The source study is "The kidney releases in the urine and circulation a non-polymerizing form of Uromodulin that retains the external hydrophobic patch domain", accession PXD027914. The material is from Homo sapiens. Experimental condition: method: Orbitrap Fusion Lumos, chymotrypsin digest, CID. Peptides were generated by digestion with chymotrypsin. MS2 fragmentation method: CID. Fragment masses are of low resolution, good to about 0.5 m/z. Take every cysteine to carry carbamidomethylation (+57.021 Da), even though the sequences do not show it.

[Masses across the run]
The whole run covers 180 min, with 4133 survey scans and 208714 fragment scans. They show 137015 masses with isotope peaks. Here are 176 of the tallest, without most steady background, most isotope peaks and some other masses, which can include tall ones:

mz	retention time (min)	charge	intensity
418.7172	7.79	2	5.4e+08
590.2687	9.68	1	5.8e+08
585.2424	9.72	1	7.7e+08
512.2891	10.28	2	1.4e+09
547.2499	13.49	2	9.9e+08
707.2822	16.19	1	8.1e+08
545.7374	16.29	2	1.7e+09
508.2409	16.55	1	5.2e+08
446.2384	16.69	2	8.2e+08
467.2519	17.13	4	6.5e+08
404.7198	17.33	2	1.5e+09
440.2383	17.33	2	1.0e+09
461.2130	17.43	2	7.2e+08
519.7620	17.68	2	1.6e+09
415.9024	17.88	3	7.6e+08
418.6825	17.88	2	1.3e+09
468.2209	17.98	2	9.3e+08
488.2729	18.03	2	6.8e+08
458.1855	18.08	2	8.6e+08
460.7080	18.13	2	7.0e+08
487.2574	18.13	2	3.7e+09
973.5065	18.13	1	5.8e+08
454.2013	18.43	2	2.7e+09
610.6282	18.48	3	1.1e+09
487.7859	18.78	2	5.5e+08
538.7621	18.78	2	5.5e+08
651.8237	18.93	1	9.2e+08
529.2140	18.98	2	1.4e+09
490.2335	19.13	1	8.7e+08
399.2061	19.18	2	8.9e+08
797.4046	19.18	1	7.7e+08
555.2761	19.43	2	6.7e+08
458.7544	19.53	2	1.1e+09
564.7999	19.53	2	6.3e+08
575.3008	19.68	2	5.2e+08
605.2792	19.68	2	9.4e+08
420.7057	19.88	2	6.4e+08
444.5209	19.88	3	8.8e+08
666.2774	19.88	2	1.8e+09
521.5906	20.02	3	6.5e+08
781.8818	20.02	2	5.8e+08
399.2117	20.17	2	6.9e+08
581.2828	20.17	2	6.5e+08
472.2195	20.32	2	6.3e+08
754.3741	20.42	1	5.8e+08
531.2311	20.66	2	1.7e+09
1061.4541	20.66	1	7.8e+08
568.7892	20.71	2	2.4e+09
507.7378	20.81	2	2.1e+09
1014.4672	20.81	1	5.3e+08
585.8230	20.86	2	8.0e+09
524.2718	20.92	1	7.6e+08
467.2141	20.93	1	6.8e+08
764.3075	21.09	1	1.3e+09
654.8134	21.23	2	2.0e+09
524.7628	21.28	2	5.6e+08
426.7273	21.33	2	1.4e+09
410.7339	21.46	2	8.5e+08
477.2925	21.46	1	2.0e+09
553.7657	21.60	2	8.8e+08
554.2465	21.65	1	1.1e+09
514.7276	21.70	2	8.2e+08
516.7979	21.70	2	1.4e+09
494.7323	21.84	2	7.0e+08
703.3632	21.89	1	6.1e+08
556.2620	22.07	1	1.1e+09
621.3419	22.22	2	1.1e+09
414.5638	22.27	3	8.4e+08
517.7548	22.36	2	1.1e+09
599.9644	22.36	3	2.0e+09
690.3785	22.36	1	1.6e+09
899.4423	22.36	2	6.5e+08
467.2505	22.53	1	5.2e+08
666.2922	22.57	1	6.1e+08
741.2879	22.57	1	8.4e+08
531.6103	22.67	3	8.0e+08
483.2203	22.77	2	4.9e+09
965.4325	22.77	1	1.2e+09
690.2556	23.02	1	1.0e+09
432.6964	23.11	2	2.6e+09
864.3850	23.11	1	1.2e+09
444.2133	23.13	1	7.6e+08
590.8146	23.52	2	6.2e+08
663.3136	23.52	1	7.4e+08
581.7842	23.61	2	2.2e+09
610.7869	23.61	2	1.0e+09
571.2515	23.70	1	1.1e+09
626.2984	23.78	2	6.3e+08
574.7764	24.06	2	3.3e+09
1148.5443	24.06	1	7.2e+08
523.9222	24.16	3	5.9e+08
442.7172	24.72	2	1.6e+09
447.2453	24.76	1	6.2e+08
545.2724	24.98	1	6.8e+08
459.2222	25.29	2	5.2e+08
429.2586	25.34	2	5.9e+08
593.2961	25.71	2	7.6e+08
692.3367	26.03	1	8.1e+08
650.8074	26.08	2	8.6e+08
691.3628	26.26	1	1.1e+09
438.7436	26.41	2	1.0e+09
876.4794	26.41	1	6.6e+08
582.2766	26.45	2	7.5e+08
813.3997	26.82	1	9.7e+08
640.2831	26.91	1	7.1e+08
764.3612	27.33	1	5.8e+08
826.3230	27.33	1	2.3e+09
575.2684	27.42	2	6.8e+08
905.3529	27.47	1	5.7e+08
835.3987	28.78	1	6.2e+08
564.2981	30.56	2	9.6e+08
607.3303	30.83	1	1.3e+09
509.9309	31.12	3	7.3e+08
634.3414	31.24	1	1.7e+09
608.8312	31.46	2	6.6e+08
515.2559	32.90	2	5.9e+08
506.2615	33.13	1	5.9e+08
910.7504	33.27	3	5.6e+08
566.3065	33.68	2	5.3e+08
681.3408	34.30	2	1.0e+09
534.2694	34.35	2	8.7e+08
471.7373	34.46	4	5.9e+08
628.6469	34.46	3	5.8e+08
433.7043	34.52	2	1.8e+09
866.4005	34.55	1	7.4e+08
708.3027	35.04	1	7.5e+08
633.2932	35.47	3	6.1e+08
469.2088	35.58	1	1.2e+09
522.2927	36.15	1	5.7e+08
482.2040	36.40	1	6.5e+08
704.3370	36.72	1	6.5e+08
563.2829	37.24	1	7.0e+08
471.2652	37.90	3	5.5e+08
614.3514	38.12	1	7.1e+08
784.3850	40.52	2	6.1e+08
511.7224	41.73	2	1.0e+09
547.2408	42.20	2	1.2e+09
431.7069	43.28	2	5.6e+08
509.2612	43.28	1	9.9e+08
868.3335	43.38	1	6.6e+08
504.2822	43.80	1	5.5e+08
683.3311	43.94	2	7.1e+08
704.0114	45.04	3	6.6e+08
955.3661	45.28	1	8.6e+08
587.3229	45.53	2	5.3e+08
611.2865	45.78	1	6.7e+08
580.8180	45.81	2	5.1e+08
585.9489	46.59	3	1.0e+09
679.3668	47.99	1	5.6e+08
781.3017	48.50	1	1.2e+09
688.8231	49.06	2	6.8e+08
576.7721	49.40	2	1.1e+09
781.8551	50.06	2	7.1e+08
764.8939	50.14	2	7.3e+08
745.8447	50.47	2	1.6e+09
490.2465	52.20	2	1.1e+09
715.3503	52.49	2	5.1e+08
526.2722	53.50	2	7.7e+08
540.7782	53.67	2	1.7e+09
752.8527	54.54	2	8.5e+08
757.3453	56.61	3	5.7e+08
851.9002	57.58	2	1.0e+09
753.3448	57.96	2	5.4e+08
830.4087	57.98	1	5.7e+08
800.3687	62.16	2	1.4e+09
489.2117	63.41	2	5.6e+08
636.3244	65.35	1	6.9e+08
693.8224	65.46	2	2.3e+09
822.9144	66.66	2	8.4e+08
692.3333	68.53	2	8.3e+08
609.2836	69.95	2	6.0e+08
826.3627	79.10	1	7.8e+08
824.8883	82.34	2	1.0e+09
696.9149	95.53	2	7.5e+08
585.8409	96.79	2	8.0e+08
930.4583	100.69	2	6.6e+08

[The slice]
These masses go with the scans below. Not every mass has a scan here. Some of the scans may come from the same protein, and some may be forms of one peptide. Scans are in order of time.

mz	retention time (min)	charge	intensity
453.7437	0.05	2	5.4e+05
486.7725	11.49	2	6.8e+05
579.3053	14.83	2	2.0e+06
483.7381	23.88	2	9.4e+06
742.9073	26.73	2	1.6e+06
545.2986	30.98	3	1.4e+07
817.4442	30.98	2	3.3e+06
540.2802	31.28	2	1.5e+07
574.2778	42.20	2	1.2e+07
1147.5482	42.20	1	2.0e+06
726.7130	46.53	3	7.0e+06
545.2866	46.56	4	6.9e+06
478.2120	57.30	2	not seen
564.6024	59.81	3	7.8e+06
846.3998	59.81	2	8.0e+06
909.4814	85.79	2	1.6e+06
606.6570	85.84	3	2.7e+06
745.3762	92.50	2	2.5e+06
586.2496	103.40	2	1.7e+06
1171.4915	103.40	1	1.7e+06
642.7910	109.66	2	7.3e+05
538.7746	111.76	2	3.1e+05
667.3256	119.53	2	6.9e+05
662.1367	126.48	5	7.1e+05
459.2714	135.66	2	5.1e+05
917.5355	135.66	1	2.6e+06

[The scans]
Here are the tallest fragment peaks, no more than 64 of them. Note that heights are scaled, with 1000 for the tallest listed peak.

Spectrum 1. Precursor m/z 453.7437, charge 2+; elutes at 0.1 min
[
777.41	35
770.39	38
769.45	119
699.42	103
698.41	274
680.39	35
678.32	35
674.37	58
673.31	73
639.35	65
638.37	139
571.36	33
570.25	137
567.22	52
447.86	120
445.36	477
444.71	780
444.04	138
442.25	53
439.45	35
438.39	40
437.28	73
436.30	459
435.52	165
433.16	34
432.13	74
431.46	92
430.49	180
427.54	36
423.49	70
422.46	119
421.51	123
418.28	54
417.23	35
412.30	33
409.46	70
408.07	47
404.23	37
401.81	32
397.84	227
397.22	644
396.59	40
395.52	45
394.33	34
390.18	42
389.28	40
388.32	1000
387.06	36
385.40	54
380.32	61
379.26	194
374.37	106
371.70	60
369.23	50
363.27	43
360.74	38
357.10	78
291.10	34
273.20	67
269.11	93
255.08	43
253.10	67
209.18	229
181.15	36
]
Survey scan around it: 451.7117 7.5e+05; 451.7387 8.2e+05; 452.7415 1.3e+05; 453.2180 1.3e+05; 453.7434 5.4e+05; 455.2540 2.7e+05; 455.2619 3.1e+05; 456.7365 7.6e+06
Matched peaks: a2 = 181.15, b2 = 209.18, y2 = 269.11, b7^2+ = 388.32, b4-H2O = 390.18, precursor-H2O^2+ = 444.71, y5 = 570.25, y5 iso1 = 571.36, b6 = 638.37, b6 iso1 = 639.35, y6-H2O = 680.39, y6 = 698.41, y6 iso1 = 699.42, y7 = 769.45, y7 iso1 = 770.39
Possible sequences:
1) HAKATEHL, probability 99%
Protein: Apolipoprotein A-I (APOA1, P02647)

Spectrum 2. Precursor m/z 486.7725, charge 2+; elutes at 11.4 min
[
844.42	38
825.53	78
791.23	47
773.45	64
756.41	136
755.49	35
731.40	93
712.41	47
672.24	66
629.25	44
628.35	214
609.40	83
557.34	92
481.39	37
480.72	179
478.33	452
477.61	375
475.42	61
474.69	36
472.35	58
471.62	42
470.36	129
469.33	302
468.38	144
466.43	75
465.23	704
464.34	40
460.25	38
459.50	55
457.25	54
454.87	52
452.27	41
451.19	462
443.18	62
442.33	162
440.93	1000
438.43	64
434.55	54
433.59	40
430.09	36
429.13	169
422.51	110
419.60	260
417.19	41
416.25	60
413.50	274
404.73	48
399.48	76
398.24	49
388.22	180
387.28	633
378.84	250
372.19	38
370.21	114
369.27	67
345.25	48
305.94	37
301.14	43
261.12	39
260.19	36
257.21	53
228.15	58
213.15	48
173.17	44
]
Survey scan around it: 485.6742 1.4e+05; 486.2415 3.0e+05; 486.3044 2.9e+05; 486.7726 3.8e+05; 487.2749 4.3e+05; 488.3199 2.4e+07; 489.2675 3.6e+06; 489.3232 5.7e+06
Matched peaks: y2 = 261.12, b3 = 345.25, y7^2+ = 378.84, b4-H2O = 398.24, b8^2+ = 413.50, b4 = 416.25, y4 = 429.13, y4 iso1 = 430.09, precursor-H2O^2+ = 477.61, y5 = 557.34, y6 = 628.35, y6 iso1 = 629.25, b7 = 712.41, y7 = 756.41, b8 = 825.53
Possible sequences:
1) SEKAKPALE, probability 99%
Protein: Apolipoprotein A-I (APOA1, P02647)

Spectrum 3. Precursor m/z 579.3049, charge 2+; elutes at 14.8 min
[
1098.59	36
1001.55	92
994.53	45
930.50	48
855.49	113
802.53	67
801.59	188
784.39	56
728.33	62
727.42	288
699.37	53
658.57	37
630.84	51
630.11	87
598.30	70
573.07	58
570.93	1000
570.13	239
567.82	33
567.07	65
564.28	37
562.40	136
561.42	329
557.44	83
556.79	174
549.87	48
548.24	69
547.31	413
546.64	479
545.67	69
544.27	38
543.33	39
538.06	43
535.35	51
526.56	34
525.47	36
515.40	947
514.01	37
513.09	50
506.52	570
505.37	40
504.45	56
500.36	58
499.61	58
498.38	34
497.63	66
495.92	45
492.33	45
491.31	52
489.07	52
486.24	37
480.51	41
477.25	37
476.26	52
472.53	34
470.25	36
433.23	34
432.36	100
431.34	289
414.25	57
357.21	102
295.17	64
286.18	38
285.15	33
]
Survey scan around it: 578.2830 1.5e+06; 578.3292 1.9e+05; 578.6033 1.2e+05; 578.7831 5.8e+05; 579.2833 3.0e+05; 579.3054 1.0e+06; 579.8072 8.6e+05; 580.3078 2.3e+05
Matched peaks: y2-NH3 = 286.18, b3 = 357.21, y4-NH3 = 414.25, y4 = 431.34, y4 iso1 = 432.36, b4 = 470.25, b9^2+ = 506.52, y5-NH3 = 543.33, precursor-H2O^2+ = 570.13, b5 = 598.30, b6 = 727.42, b6 iso1 = 728.33, y7 = 801.59, y7 iso1 = 802.53, b8 = 855.49, y8 = 930.50, b9-NH3 = 994.53, y9 = 1001.55
Possible sequences:
1) RAELQEGARQ, probability 99%
Protein: Apolipoprotein A-I (APOA1, P02647)

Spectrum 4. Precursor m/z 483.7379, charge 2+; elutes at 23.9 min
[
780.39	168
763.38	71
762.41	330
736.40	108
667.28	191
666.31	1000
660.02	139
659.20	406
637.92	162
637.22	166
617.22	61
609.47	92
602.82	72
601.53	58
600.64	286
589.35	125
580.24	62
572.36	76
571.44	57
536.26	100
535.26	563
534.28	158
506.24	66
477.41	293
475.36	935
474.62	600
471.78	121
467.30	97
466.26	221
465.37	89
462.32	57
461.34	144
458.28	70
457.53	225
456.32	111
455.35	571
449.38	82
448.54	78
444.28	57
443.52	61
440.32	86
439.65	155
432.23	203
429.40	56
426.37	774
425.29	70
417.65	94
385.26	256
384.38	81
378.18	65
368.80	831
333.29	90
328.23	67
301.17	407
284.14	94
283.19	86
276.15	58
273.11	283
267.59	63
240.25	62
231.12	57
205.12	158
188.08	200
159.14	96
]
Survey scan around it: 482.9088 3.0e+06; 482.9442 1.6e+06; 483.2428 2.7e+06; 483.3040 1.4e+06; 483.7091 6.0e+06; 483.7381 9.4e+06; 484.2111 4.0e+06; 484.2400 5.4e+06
Matched peaks: immonium W = 159.14, y1 = 205.12, b2 = 231.12, y2 = 333.29, y5^2+ = 368.80, b3 = 378.18, y6^2+ = 426.37, y3 = 461.34, y3 iso1 = 462.32, precursor-H2O^2+ = 474.62, b4 = 506.24, y4-NH3 = 572.36, y4 = 589.35, b5-NH3 = 617.22, y5 = 736.40, b6 = 762.41, b6 iso1 = 763.38
Possible sequences:
1) DDFQKKW, probability 99%
Protein: Apolipoprotein A-I (APOA1, P02647)

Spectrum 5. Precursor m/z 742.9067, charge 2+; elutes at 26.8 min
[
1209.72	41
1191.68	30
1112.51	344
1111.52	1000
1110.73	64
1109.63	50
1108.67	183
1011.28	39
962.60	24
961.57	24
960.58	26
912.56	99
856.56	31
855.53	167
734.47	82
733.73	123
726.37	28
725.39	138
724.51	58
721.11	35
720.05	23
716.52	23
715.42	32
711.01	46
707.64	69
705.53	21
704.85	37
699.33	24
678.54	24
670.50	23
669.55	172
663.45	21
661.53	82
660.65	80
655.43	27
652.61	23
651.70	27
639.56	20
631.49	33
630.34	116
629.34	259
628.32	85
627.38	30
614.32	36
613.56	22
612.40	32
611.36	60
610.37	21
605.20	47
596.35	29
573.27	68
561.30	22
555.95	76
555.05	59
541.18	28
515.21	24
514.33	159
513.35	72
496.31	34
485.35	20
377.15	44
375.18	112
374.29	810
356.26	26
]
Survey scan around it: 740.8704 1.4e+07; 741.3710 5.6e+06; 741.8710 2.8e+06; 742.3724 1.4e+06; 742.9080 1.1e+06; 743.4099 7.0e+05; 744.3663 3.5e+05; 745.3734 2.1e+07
Matched peaks: y3 = 377.15, b4 = 485.35, y5 = 573.27, b5-H2O = 596.35, b5 = 614.32, y6 = 630.34, y6 iso1 = 631.49, b12^2+ = 669.55, b6-H2O = 724.51, b6-NH3 or y7-H2O = 725.39, precursor-H2O^2+ = 733.73, b7 = 855.53, b7 iso1 = 856.56, b8 = 912.56, b10 = 1108.67, b10 iso1 = 1109.63, b11-H2O = 1191.68, b11 = 1209.72
Possible sequences:
1) SKLREQLGPVTQE, probability 99%
Protein: Apolipoprotein A-I (APOA1, P02647)

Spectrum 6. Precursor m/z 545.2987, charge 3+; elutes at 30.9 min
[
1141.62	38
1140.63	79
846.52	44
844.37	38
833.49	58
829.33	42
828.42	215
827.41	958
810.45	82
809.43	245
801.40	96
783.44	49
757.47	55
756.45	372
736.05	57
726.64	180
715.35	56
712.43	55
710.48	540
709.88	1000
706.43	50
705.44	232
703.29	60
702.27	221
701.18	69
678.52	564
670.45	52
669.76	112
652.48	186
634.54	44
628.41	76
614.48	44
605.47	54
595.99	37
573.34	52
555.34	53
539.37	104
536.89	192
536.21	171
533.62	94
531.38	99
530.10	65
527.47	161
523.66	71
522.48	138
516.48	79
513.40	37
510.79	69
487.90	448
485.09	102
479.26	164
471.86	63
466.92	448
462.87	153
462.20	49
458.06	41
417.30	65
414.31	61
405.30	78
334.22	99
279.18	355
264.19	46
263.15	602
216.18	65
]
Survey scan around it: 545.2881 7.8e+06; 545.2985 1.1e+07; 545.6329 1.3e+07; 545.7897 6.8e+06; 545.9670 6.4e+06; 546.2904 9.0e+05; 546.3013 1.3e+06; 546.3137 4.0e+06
Matched peaks: b2 = 216.18, y2 = 279.18, b9^3+ = 334.22, y7^2+ = 417.30, y8^2+ = 466.92, b13^3+ = 485.09, y9-H2O^2+ = 522.48, y9^2+ = 531.38, precursor-H2O^3+ = 539.37, b5-H2O = 555.34, b5 = 573.34, y10^2+ = 595.99, b11^2+ = 614.48, y5 = 634.54, y11^2+ = 652.48, b12-H2O^2+ or b12-NH3^2+ = 669.76, b12^2+ = 678.52, b6 = 702.27, b6 iso1 = 703.29, y6 = 705.44, y6 iso1 = 706.43, y12^2+ = 709.88, b7-H2O = 783.44, b7 = 801.40, y7 = 833.49
Possible sequences:
1) SKDLEEVKAKVQPY, probability 99%
Protein: Apolipoprotein A-I (APOA1, P02647)

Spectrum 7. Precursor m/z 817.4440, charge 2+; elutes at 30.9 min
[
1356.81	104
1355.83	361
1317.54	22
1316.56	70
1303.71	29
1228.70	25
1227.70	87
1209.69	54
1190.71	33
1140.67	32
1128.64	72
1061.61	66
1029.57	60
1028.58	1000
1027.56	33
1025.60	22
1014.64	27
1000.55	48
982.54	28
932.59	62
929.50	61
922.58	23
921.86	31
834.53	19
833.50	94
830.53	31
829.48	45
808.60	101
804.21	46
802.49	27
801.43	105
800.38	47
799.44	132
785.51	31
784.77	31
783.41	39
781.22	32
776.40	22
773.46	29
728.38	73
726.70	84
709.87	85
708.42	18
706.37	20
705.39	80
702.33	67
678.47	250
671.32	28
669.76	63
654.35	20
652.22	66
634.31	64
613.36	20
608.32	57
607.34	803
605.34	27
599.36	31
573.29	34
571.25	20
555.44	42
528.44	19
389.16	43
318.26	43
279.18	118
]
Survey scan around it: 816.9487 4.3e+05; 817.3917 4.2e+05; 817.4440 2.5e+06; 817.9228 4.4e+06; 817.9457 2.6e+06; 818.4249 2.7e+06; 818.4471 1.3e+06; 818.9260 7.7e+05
The same neutral mass as scan 6, in a different charge state and at about the same time. The peaks in common include scan 6's b6, b7, b12^2+, y2, y5, y6, y7 and y12^2+.
Matched peaks: y2 = 279.18, y3-H2O = 389.16, b5 = 573.29, y5 = 634.31, b12^2+ = 678.47, b6 = 702.33, y6 = 705.39, y6 iso1 = 706.37, y12^2+ = 709.87, a7 = 773.46, b7-H2O = 783.41, b7 = 801.43, b7 iso1 = 802.49, precursor-H2O^2+ = 808.60, y7 = 833.50, y7 iso1 = 834.53, b8 = 929.50, y8 = 932.59, b9-H2O = 982.54, b9 = 1000.55, y9 = 1061.61, b10 = 1128.64, y10 = 1190.71, b11-H2O = 1209.69, b11 = 1227.70, b11 iso1 = 1228.70, y11 = 1303.71, b12 = 1355.83, b12 iso1 = 1356.81
Possible sequences:
1) SKDLEEVKAKVQPY, probability 99%
Protein: Apolipoprotein A-I (APOA1, P02647)

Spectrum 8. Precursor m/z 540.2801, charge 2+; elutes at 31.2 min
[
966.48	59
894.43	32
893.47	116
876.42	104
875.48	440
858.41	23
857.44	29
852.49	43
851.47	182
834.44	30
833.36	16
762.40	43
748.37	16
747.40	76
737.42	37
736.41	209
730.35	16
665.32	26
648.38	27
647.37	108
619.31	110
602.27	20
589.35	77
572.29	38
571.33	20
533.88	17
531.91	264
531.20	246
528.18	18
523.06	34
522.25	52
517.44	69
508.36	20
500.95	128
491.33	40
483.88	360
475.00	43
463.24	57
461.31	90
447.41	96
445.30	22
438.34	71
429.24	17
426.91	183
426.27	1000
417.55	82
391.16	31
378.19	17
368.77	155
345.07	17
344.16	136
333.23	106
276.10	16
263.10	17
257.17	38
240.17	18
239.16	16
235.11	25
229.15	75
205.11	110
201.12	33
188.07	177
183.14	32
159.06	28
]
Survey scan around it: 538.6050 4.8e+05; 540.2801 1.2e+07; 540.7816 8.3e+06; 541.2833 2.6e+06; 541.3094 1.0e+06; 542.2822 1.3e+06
Against scan 4, this peptide measures about 113.08 Da heavier. The peaks in common include that scan's y1, y2, y3, y4, y5, y5^2+ and y6^2+. Shifted by that mass: that scan's b2 to 344.16 (b3 here), b3 to 491.33 (b4 here), b4 to 619.31 (b5 here), b6 to 875.48 (b7 here).
Matched peaks: immonium W = 159.06, y1-NH3 = 188.07, a2 = 201.12, y1 = 205.11, b2 = 229.15, y2 = 333.23, b3 = 344.16, y5^2+ = 368.77, y6^2+ = 426.27, y3 = 461.31, a4 = 463.24, y7^2+ = 483.88, b4 = 491.33, precursor-H2O^2+ = 531.20, y4-NH3 = 572.29, y4 = 589.35, b5-NH3 = 602.27, b5 = 619.31, b6-NH3 = 730.35, y5 = 736.41, y5 iso1 = 737.42, b6 = 747.40, b6 iso1 = 748.37, y6-NH3 = 834.44, y6 = 851.47, y6 iso1 = 852.49, b7-H2O = 857.44, b7 = 875.48, b7 iso1 = 876.42, y7 = 966.48
Possible sequences:
1) LDDFQKKW, probability 99%
Protein: Apolipoprotein A-I (APOA1, P02647)

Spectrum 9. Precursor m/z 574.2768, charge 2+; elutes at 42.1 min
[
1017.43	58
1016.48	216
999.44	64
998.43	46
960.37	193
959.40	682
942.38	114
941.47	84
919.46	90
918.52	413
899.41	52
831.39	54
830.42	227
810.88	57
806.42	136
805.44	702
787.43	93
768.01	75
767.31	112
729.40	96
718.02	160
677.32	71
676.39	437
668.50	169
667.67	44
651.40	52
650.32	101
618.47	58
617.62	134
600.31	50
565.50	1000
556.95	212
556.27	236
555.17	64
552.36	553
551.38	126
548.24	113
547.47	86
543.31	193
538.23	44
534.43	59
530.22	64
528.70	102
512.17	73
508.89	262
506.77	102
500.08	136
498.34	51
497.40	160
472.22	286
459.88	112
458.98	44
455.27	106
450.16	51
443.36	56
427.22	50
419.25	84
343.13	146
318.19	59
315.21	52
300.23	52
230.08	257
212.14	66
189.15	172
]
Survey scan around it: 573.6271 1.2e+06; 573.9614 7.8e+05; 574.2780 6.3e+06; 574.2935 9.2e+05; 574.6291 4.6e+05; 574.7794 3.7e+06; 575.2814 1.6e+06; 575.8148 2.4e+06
Matched peaks: y2 = 189.15, b2-H2O = 212.14, b2 = 230.08, y3-H2O = 300.23, a3 = 315.21, y3 = 318.19, b3 = 343.13, y4 = 419.25, b4-NH3 = 455.27, y8^2+ = 459.88, b4 = 472.22, b9^2+ = 508.89, y5-H2O = 530.22, y5 = 548.24, precursor-H2O^2+ = 565.50, b5 = 600.31, y6 = 676.39, y6 iso1 = 677.32, b6 = 729.40, y7-H2O = 787.43, y7 = 805.44, y7 iso1 = 806.42, b7 = 830.42, b7 iso1 = 831.39, y8 = 918.52, y8 iso1 = 919.46, b8-H2O = 941.47, b8-NH3 = 942.38, b8 = 959.40, b8 iso1 = 960.37, b9-H2O = 998.43, b9-NH3 = 999.44, b9 = 1016.48, b9 iso1 = 1017.43
Possible sequences:
1) DNLEKETEGL, probability 99%
Protein: Apolipoprotein A-I (APOA1, P02647)

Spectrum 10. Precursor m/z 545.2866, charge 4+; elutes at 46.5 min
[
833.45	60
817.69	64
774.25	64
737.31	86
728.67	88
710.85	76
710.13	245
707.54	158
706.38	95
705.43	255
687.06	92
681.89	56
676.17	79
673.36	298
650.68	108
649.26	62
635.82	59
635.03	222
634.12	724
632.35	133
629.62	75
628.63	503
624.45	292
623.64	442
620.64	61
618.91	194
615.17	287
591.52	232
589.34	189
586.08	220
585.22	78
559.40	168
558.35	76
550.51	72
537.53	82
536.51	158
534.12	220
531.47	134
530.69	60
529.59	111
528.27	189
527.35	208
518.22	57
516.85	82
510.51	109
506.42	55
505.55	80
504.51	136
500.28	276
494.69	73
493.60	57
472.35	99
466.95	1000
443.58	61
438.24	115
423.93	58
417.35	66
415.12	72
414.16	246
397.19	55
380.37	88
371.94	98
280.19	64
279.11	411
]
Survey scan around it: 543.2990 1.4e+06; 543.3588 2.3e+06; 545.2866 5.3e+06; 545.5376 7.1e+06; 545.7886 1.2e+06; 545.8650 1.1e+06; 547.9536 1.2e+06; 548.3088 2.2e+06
Against scan 6, this peptide measures about 544.24 Da heavier. Recurring here: scan 6's y2, y6, y7, y8^2+, y9^2+ and y12^2+.
Matched peaks: y2 = 279.11, b3-NH3 = 397.19, b3 = 414.16, b3 iso1 = 415.12, b7^2+ = 438.24, y8^2+ = 466.95, y9^2+ = 531.47, b9^2+ = 559.40, b10^2+ = 623.64, b5 = 632.35, y5 or b16^3+ = 634.12, b11^2+ = 673.36, y6 = 705.43, y6 iso1 = 706.38, y12^2+ = 710.13, b12^2+ = 737.31, y14^2+ = 817.69, y7 = 833.45
Possible sequences:
1) RQEMSKDLEEVKAKVQPY, probability 99%
Protein: Apolipoprotein A-I (APOA1, P02647)

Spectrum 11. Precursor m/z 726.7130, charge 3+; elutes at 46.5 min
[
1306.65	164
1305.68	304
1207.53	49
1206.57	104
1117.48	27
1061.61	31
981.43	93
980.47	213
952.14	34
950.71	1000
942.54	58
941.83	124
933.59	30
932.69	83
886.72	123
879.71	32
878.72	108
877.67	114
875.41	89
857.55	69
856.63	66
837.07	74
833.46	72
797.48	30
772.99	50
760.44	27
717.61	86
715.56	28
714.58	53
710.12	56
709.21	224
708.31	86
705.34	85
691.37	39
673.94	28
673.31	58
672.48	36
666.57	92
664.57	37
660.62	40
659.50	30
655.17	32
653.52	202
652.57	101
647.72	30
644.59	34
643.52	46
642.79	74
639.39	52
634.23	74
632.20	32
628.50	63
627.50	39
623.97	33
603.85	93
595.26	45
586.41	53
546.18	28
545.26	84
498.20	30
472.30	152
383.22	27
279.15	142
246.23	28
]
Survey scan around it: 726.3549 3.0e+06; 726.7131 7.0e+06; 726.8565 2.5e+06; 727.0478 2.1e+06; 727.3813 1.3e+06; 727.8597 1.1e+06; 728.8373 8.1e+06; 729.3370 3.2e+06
The same neutral mass as scan 10, at another charge and at about the same time. Recurring here: scan 10's b5, b10^2+, b11^2+, y2, y6 and y7.
Matched peaks: y2 = 279.15, b4 = 545.26, b4 iso1 = 546.18, b10^2+ = 623.97, b5 = 632.20, y11^2+ = 652.57, b17^3+ = 666.57, b11^2+ = 673.31, y6 = 705.34, b6 = 760.44, b13^2+ = 772.99, y7 = 833.46, b14^2+ = 837.07, b7 = 875.41, b15-H2O^2+ = 877.67, b15^2+ = 886.72, y8 = 932.69, y8 iso1 = 933.59, b16-H2O^2+ or b16-NH3^2+ = 941.83, b16^2+ = 950.71, y9 = 1061.61, b9 = 1117.48
Possible sequences:
1) RQEMSKDLEEVKAKVQPY, probability 99%
Protein: Apolipoprotein A-I (APOA1, P02647)

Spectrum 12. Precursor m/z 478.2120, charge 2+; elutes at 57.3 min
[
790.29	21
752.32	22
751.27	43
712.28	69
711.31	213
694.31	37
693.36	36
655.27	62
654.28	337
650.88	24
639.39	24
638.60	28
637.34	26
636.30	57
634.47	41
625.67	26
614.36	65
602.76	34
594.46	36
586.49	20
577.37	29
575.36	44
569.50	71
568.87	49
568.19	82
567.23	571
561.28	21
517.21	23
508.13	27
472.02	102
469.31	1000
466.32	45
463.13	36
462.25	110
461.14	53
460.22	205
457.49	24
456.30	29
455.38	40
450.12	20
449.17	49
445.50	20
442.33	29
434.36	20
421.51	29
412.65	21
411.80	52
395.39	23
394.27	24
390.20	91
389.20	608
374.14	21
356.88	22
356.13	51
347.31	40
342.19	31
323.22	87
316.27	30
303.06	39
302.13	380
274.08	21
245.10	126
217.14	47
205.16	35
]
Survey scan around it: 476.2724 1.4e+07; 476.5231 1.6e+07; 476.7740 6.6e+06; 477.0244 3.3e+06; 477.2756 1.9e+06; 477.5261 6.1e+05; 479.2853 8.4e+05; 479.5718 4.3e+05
Matched peaks: y1 = 205.16, a2 = 217.14, b2 = 245.10, y2 = 302.13, b3 = 342.19, y3 = 389.20, y3 iso1 = 390.20, precursor-H2O^2+ = 469.31, y4 = 517.21, b5 = 567.23, b5 iso1 = 568.19, y5 = 614.36, b6-H2O = 636.30, b6 = 654.28, b6 iso1 = 655.27, y6-H2O = 693.36, y6-NH3 = 694.31, y6 = 711.31, y6 iso1 = 712.28, b7 = 751.27, b7 iso1 = 752.32
Possible sequences:
1) DEPPQSPW, probability 99%
Protein: Apolipoprotein A-I (APOA1, P02647)

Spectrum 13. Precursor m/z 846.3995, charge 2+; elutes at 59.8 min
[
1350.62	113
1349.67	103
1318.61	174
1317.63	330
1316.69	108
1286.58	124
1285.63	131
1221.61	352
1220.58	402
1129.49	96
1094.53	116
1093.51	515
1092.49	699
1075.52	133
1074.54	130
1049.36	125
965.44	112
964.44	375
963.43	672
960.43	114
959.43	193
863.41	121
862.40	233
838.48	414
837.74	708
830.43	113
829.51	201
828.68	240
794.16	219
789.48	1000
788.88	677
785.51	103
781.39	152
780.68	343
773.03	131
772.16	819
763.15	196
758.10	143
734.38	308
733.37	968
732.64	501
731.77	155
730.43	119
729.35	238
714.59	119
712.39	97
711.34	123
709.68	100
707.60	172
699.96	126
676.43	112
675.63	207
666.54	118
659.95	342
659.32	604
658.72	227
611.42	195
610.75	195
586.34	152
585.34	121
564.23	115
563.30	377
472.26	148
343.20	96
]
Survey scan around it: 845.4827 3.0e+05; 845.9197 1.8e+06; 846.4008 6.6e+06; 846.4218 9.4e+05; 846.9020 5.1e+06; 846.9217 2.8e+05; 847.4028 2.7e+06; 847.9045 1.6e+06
Against scan 9, this peptide measures about 544.25 Da heavier. The peaks in common include scan 9's b3, b4, b6 and b8. Shifted by that mass: that scan's y2 to 733.37 (y6 here), y3 to 862.40 (y7 here), y4 to 963.43 (y8 here), y5 to 1092.49 (y9 here), y6 to 1220.58 (y10 here).
Matched peaks: b3 = 343.20, b4 = 472.26, y4 = 563.30, y4 iso1 = 564.23, y10^2+ = 610.75, y5-NH3 = 659.32, b6-H2O = 711.34, b6 = 729.35, b6 iso1 = 730.43, y12^2+ = 731.77, y6 = 733.37, y6 iso1 = 734.38, b13^2+ = 772.16, y13^2+ = 788.88, precursor-H2O^2+ = 837.74, y7 = 862.40, y7 iso1 = 863.41, b8 = 959.43, b8 iso1 = 960.43, y8 = 963.43, y8 iso1 = 964.44, y9 = 1092.49, y9 iso1 = 1093.51, b10 = 1129.49, y10 = 1220.58, y10 iso1 = 1221.61, b11 = 1285.63, b11 iso1 = 1286.58, y11 = 1349.67
Possible sequences:
1) DNLEKETEGLRQEM, probability 99%
Protein: Apolipoprotein A-I (APOA1, P02647)

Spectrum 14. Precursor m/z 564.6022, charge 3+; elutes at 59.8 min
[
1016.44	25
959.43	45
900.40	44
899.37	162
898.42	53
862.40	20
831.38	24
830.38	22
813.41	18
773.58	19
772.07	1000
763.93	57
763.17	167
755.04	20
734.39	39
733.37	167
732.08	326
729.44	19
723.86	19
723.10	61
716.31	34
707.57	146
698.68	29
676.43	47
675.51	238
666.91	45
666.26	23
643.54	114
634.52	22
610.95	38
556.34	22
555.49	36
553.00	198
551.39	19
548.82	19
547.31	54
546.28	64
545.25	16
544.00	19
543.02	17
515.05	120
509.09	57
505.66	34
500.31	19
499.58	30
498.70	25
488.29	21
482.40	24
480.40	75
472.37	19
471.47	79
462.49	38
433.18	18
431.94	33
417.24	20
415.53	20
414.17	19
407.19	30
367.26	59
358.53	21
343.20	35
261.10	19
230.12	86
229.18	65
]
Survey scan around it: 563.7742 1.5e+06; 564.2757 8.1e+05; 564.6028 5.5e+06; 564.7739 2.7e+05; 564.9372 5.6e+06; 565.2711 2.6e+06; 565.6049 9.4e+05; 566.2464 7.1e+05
The same neutral mass as scan 13, in a different charge state and at about the same time. Shared peaks include scan 13's b3, b8, b13^2+, y6, y7, y10^2+ and y12^2+.
Matched peaks: b2 = 230.12, b3 = 343.20, y3 = 407.19, y7^2+ = 431.94, b8^2+ = 480.40, b13^3+ = 515.05, y4-NH3 = 546.28, y10^2+ = 610.95, b11^2+ = 643.54, y11^2+ = 675.51, b12^2+ = 707.57, y6-NH3 = 716.31, y12^2+ = 732.08, y6 = 733.37, y6 iso1 = 734.39, b13-H2O^2+ = 763.17, b13^2+ = 772.07, b7 = 830.38, y7 = 862.40, b8 = 959.43, b9 = 1016.44
Possible sequences:
1) DNLEKETEGLRQEM, probability 99%
Protein: Apolipoprotein A-I (APOA1, P02647)

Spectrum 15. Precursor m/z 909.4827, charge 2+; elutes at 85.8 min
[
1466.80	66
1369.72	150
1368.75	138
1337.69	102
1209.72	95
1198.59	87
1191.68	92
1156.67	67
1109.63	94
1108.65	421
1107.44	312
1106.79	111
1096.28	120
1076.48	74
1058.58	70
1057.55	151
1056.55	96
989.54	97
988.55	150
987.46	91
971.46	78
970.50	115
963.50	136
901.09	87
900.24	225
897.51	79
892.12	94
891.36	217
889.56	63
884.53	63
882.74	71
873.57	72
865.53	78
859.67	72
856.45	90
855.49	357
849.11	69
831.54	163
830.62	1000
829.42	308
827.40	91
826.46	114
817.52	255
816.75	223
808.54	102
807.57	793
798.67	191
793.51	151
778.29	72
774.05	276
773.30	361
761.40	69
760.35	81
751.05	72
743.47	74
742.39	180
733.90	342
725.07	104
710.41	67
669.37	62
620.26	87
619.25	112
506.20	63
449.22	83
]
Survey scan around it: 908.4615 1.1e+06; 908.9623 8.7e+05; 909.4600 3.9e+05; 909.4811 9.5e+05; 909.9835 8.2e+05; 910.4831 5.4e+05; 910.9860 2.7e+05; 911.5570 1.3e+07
Compared with scan 5, this peptide measures about 333.15 Da heavier. Shared peaks include scan 5's b7, b10, b11 and b12^2+. Shifted by that mass: that scan's y3 to 710.41 (y5 here), y6 to 963.50 (y8 here).
Matched peaks: b12^2+ = 669.37, y5 = 710.41, b13^2+ = 733.90, b6 = 742.39, b6 iso1 = 743.47, b14^2+ = 807.57, b7 = 855.49, b7 iso1 = 856.45, a8 = 884.53, y7-NH3 = 889.56, y8 = 963.50, y9 = 1076.48, b10 = 1108.65, b10 iso1 = 1109.63, b11-H2O = 1191.68, b11 = 1209.72, b12 = 1337.69, b13 = 1466.80
Possible sequences:
1) SKLREQLGPVTQEFW, probability 99%
Protein: Apolipoprotein A-I (APOA1, P02647)

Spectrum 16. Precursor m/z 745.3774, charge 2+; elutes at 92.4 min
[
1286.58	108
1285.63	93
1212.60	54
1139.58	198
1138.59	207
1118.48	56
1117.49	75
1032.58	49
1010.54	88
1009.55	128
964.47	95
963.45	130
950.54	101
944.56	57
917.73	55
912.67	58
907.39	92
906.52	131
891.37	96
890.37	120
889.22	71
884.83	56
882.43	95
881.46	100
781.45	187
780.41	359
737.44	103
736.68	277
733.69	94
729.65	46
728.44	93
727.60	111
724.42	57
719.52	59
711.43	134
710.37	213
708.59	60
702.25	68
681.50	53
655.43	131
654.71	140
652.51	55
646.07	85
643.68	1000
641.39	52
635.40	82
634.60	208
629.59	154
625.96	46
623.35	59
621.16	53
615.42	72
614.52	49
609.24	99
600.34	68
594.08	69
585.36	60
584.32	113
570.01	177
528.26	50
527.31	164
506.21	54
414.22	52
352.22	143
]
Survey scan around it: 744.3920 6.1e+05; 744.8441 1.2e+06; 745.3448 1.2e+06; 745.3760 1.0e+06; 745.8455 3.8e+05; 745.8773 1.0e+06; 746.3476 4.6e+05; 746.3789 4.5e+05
Relative to scan 15, the neutral mass is about 328.21 Da lighter. Shared peaks include scan 15's y5 and y8. Shifted by that mass: that scan's b6 to 414.22 (b3 here), b7 to 527.31 (b4 here), b10 to 780.41 (b7 here), b11 to 881.46 (b8 here), b12 to 1009.55 (b9 here).
Matched peaks: y2 = 352.22, b3 = 414.22, b4 = 527.31, b4 iso1 = 528.26, b10^2+ = 570.01, b5 = 584.32, y4 = 609.24, b11^2+ = 643.68, b6 = 681.50, y5 = 710.37, precursor-H2O^2+ = 736.68, b7 = 780.41, b7 iso1 = 781.45, b8 = 881.46, y7 = 906.52, y7 iso1 = 907.39, y8 = 963.45, y8 iso1 = 964.47, b9 = 1009.55, b9 iso1 = 1010.54, b10 = 1138.59, b11 = 1285.63
Possible sequences:
1) REQLGPVTQEFW, probability 99%
Protein: Apolipoprotein A-I (APOA1, P02647)

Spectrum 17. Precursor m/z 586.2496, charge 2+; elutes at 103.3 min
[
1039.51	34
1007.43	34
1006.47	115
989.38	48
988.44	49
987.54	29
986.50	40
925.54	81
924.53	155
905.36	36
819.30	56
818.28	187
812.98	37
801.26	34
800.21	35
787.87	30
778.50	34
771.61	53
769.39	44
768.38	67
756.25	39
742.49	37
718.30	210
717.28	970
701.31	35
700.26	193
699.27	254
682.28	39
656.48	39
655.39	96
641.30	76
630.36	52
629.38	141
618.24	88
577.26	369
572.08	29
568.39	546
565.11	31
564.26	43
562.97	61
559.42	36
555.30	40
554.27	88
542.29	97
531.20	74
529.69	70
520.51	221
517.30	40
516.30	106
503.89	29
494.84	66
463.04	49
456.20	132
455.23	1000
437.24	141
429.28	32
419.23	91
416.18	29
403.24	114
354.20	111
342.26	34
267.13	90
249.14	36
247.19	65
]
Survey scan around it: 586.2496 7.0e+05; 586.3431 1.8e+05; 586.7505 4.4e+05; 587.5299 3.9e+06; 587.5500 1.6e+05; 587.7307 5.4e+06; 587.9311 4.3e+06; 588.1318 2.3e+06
Matched peaks: y2-H2O = 249.14, y2 = 267.13, y3 = 354.20, b3 = 416.18, y4-H2O = 437.24, y4 = 455.23, y4 iso1 = 456.20, b4 = 531.20, y5 = 554.27, y5 iso1 = 555.30, precursor-H2O^2+ = 577.26, b5 = 618.24, y6 = 641.30, b6-H2O = 699.27, b6 = 717.28, b6 iso1 = 718.30, y7 = 756.25, b7 = 818.28, b7 iso1 = 819.30, b8 = 905.36, b9-H2O = 988.44, b9 = 1006.47, b9 iso1 = 1007.43, y9-NH3 = 1039.51
Possible sequences:
1) DNWDSVTSTF, probability 99%
Protein: Apolipoprotein A-I (APOA1, P02647)

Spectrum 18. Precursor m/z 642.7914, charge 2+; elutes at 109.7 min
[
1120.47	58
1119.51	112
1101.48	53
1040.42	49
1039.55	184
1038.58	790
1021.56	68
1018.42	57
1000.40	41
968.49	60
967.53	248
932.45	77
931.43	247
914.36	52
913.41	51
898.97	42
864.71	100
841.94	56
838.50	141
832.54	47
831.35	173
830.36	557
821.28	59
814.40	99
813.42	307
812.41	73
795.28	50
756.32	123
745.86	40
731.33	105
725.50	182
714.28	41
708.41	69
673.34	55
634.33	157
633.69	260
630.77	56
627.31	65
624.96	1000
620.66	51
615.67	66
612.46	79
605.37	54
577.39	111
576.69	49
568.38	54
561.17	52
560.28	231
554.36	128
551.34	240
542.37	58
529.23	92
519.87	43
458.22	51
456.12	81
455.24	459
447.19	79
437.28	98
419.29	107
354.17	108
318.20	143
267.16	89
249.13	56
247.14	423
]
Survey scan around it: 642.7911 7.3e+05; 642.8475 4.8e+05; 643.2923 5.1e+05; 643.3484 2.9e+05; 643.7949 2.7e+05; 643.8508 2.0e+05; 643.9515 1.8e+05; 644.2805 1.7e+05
Against scan 17, the neutral mass is about 113.08 Da heavier. Recurring here: scan 17's y2, y3, y4, y5 and y7. Shifted by that mass: that scan's b3 to 529.23 (b4 here), b5 to 731.33 (b6 here), b6 to 830.36 (b7 here), b7 to 931.43 (b8 here), b8 to 1018.42 (b9 here).
Matched peaks: y2-H2O = 249.13, y2 = 267.16, y3 = 354.17, y4-H2O = 437.28, y4 = 455.24, y4 iso1 = 456.12, b4 = 529.23, y5 = 554.36, b5-NH3 = 627.31, precursor-H2O^2+ = 633.69, b6-NH3 = 714.28, b6 = 731.33, y7 = 756.32, b7-H2O = 812.41, b7-NH3 = 813.42, b7-NH3 iso1 = 814.40, b7 = 830.36, b7 iso1 = 831.35, b8-H2O = 913.41, b8-NH3 = 914.36, b8 = 931.43, b8 iso1 = 932.45, b9-H2O = 1000.40, b9 = 1018.42, b10-H2O = 1101.48, b10 = 1119.51, b10 iso1 = 1120.47
Possible sequences:
1) LDNWDSVTSTF, probability 99%
Protein: Apolipoprotein A-I (APOA1, P02647)

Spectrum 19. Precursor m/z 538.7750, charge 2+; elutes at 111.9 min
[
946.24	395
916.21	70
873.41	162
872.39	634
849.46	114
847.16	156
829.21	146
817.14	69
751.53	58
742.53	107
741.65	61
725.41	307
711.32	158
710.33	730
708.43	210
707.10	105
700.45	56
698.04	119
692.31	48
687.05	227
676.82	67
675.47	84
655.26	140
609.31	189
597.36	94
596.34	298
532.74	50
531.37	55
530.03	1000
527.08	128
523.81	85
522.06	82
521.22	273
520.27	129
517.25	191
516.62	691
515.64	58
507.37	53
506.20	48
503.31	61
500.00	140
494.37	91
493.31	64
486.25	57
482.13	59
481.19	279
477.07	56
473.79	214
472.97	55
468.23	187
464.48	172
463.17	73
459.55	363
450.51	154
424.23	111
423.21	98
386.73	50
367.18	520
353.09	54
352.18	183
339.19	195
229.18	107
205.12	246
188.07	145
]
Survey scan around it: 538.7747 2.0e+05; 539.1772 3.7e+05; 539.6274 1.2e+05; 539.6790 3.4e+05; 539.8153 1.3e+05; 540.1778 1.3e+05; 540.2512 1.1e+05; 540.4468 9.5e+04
Against scan 16, this peptide measures about 413.20 Da lighter. Recurring here: that scan's y2, y4 and y5. Moved by the same mass: scan 16's b7 to 367.18 (b4 here), b8 to 468.23 (b5 here), b9 to 596.34 (b6 here), b10 to 725.41 (b7 here), b11 to 872.39 (b8 here).
Matched peaks: y1-NH3 = 188.07, y1 = 205.12, y2 = 352.18, y2 iso1 = 353.09, b4 = 367.18, y3-H2O = 463.17, b5 = 468.23, y3 = 481.19, y3 iso1 = 482.13, precursor-H2O^2+ = 530.03, b6 = 596.34, b6 iso1 = 597.36, y4 = 609.31, y5-H2O = 692.31, b7-NH3 = 708.43, y5 = 710.33, y5 iso1 = 711.32, b7 = 725.41, b8 = 872.39, b8 iso1 = 873.41
Possible sequences:
1) LGPVTQEFW, probability 99%
Protein: Apolipoprotein A-I (APOA1, P02647)

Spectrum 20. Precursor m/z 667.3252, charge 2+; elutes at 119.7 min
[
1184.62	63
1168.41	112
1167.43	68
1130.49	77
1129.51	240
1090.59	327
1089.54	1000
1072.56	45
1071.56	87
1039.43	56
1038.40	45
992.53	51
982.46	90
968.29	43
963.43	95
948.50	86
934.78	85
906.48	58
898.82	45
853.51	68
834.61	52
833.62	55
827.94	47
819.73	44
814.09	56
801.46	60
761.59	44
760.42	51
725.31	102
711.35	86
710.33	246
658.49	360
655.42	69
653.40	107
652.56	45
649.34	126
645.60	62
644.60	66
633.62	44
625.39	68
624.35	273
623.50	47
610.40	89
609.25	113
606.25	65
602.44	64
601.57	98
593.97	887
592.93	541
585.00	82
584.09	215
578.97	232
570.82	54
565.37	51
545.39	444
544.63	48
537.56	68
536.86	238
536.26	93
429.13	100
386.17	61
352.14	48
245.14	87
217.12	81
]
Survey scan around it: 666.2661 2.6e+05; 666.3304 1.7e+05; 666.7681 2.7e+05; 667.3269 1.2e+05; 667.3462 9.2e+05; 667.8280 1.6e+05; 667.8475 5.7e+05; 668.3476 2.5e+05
Against scan 16, the neutral mass is about 156.10 Da lighter. Shared peaks include that scan's y2, y4, y5, y7 and y8. Shifted by that mass: that scan's b7 to 624.35 (b6 here), b8 to 725.31 (b7 here), b9 to 853.51 (b8 here), b10 to 982.46 (b9 here), b11 to 1129.51 (b10 here).
Matched peaks: y2 = 352.14, b6-H2O = 606.25, y4 = 609.25, b6 = 624.35, b6 iso1 = 625.39, precursor-H2O^2+ = 658.49, y5 = 710.33, y5 iso1 = 711.35, b7 = 725.31, b8 = 853.51, y7 = 906.48, y8 = 963.43, b9 = 982.46, b10 = 1129.51, b10 iso1 = 1130.49
Possible sequences:
1) EQLGPVTQEFW, probability 99%
Protein: Apolipoprotein A-I (APOA1, P02647)

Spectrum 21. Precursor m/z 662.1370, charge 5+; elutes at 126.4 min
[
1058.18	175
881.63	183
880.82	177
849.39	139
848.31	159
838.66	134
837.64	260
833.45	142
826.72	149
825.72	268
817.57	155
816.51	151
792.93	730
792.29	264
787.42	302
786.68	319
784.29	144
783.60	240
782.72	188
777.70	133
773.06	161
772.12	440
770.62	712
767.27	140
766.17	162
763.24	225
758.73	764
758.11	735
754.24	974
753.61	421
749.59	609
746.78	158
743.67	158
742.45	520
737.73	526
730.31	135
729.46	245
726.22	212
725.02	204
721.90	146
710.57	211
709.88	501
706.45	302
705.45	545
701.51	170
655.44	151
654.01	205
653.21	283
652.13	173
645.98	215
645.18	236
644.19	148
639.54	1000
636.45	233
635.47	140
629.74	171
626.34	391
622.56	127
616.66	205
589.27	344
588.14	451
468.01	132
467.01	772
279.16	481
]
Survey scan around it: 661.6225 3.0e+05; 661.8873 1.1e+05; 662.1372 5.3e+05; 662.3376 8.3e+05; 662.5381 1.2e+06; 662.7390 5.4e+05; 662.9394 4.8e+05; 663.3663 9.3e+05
Against scan 10, this peptide measures about 1128.53 Da heavier. Shared peaks include that scan's y2, y6, y7, y8^2+, y12^2+ and y14^2+.
Matched peaks: y2 = 279.16, y8^2+ = 467.01, y6 = 705.45, y6 iso1 = 706.45, y12^2+ = 709.88, b6 = 729.46, b6 iso1 = 730.31, b19^3+ = 749.59, b13^2+ = 772.12, y20^3+ = 783.60, y7-NH3 = 816.51, y14^2+ = 817.57, y7 = 833.45, b14^2+ = 837.64, b15^2+ = 880.82
Possible sequences:
1) DNLEKETEGLRQEMSKDLEEVKAKVQPY, probability 99%
Protein: Apolipoprotein A-I (APOA1, P02647)

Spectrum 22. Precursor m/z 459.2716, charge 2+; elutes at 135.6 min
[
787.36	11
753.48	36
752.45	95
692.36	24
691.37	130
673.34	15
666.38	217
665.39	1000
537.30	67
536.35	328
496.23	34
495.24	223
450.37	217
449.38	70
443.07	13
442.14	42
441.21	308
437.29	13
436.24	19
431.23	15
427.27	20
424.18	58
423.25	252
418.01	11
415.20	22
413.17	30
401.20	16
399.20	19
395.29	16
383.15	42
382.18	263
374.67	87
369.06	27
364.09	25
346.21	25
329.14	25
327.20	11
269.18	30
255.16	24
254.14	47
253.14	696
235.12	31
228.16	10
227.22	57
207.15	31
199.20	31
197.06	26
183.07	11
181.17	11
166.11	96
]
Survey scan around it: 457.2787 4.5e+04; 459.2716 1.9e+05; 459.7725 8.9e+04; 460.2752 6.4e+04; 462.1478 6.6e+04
Matched peaks: y1 = 166.11, a2 = 199.20, b2 = 227.22, y2-H2O = 235.12, y2 = 253.14, y3-H2O = 364.09, y3 = 382.18, y3 iso1 = 383.15, b4 = 423.25, b4 iso1 = 424.18, precursor-H2O^2+ = 450.37, y4 = 495.24, y4 iso1 = 496.23, b5 = 536.35, b5 iso1 = 537.30, b6 = 665.39, b6 iso1 = 666.38, y6 = 691.37, y6 iso1 = 692.36, b7 = 752.45, b7 iso1 = 753.48
Possible sequences:
1) LLPVLESF, probability 99%
Protein: Apolipoprotein A-I (APOA1, P02647)

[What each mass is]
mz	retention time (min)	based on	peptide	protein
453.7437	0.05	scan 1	HAKATEHL	APOA1
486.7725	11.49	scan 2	SEKAKPALE	APOA1
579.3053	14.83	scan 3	RAELQEGARQ	APOA1
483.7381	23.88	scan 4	DDFQKKW	APOA1
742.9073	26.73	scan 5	SKLREQLGPVTQE	APOA1
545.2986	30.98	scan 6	SKDLEEVKAKVQPY	APOA1
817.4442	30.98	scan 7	SKDLEEVKAKVQPY	APOA1
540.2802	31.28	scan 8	LDDFQKKW	APOA1
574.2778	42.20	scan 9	DNLEKETEGL	APOA1
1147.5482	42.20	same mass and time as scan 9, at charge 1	DNLEKETEGL	APOA1
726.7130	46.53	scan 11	RQEMSKDLEEVKAKVQPY	APOA1
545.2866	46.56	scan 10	RQEMSKDLEEVKAKVQPY	APOA1
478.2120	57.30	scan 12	DEPPQSPW	APOA1
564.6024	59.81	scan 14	DNLEKETEGLRQEM	APOA1
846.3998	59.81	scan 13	DNLEKETEGLRQEM	APOA1
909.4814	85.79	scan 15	SKLREQLGPVTQEFW	APOA1
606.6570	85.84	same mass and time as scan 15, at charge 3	SKLREQLGPVTQEFW	APOA1
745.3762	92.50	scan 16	REQLGPVTQEFW	APOA1
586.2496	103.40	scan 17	DNWDSVTSTF	APOA1
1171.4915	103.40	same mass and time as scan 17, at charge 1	DNWDSVTSTF	APOA1
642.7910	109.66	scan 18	LDNWDSVTSTF	APOA1
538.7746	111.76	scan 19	LGPVTQEFW	APOA1
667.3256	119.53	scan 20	EQLGPVTQEFW	APOA1
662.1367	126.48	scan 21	DNLEKETEGLRQEMSKDLEEVKAKVQPY	APOA1
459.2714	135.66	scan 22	LLPVLESF	APOA1
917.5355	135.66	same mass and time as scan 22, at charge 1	LLPVLESF	APOA1

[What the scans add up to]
- Scans 1, 2, 3, 4, 5, 6, 7, 8, 9, 10, 11, 12, 13, 14, 15, 16, 17, 18, 19, 20, 21 and 22: 19 peptides of Apolipoprotein A-I (APOA1, P02647). These scans cover residues 25-32, 71-132, 147-156, 217-224, 228-236 and 242-249 of its 267 residues.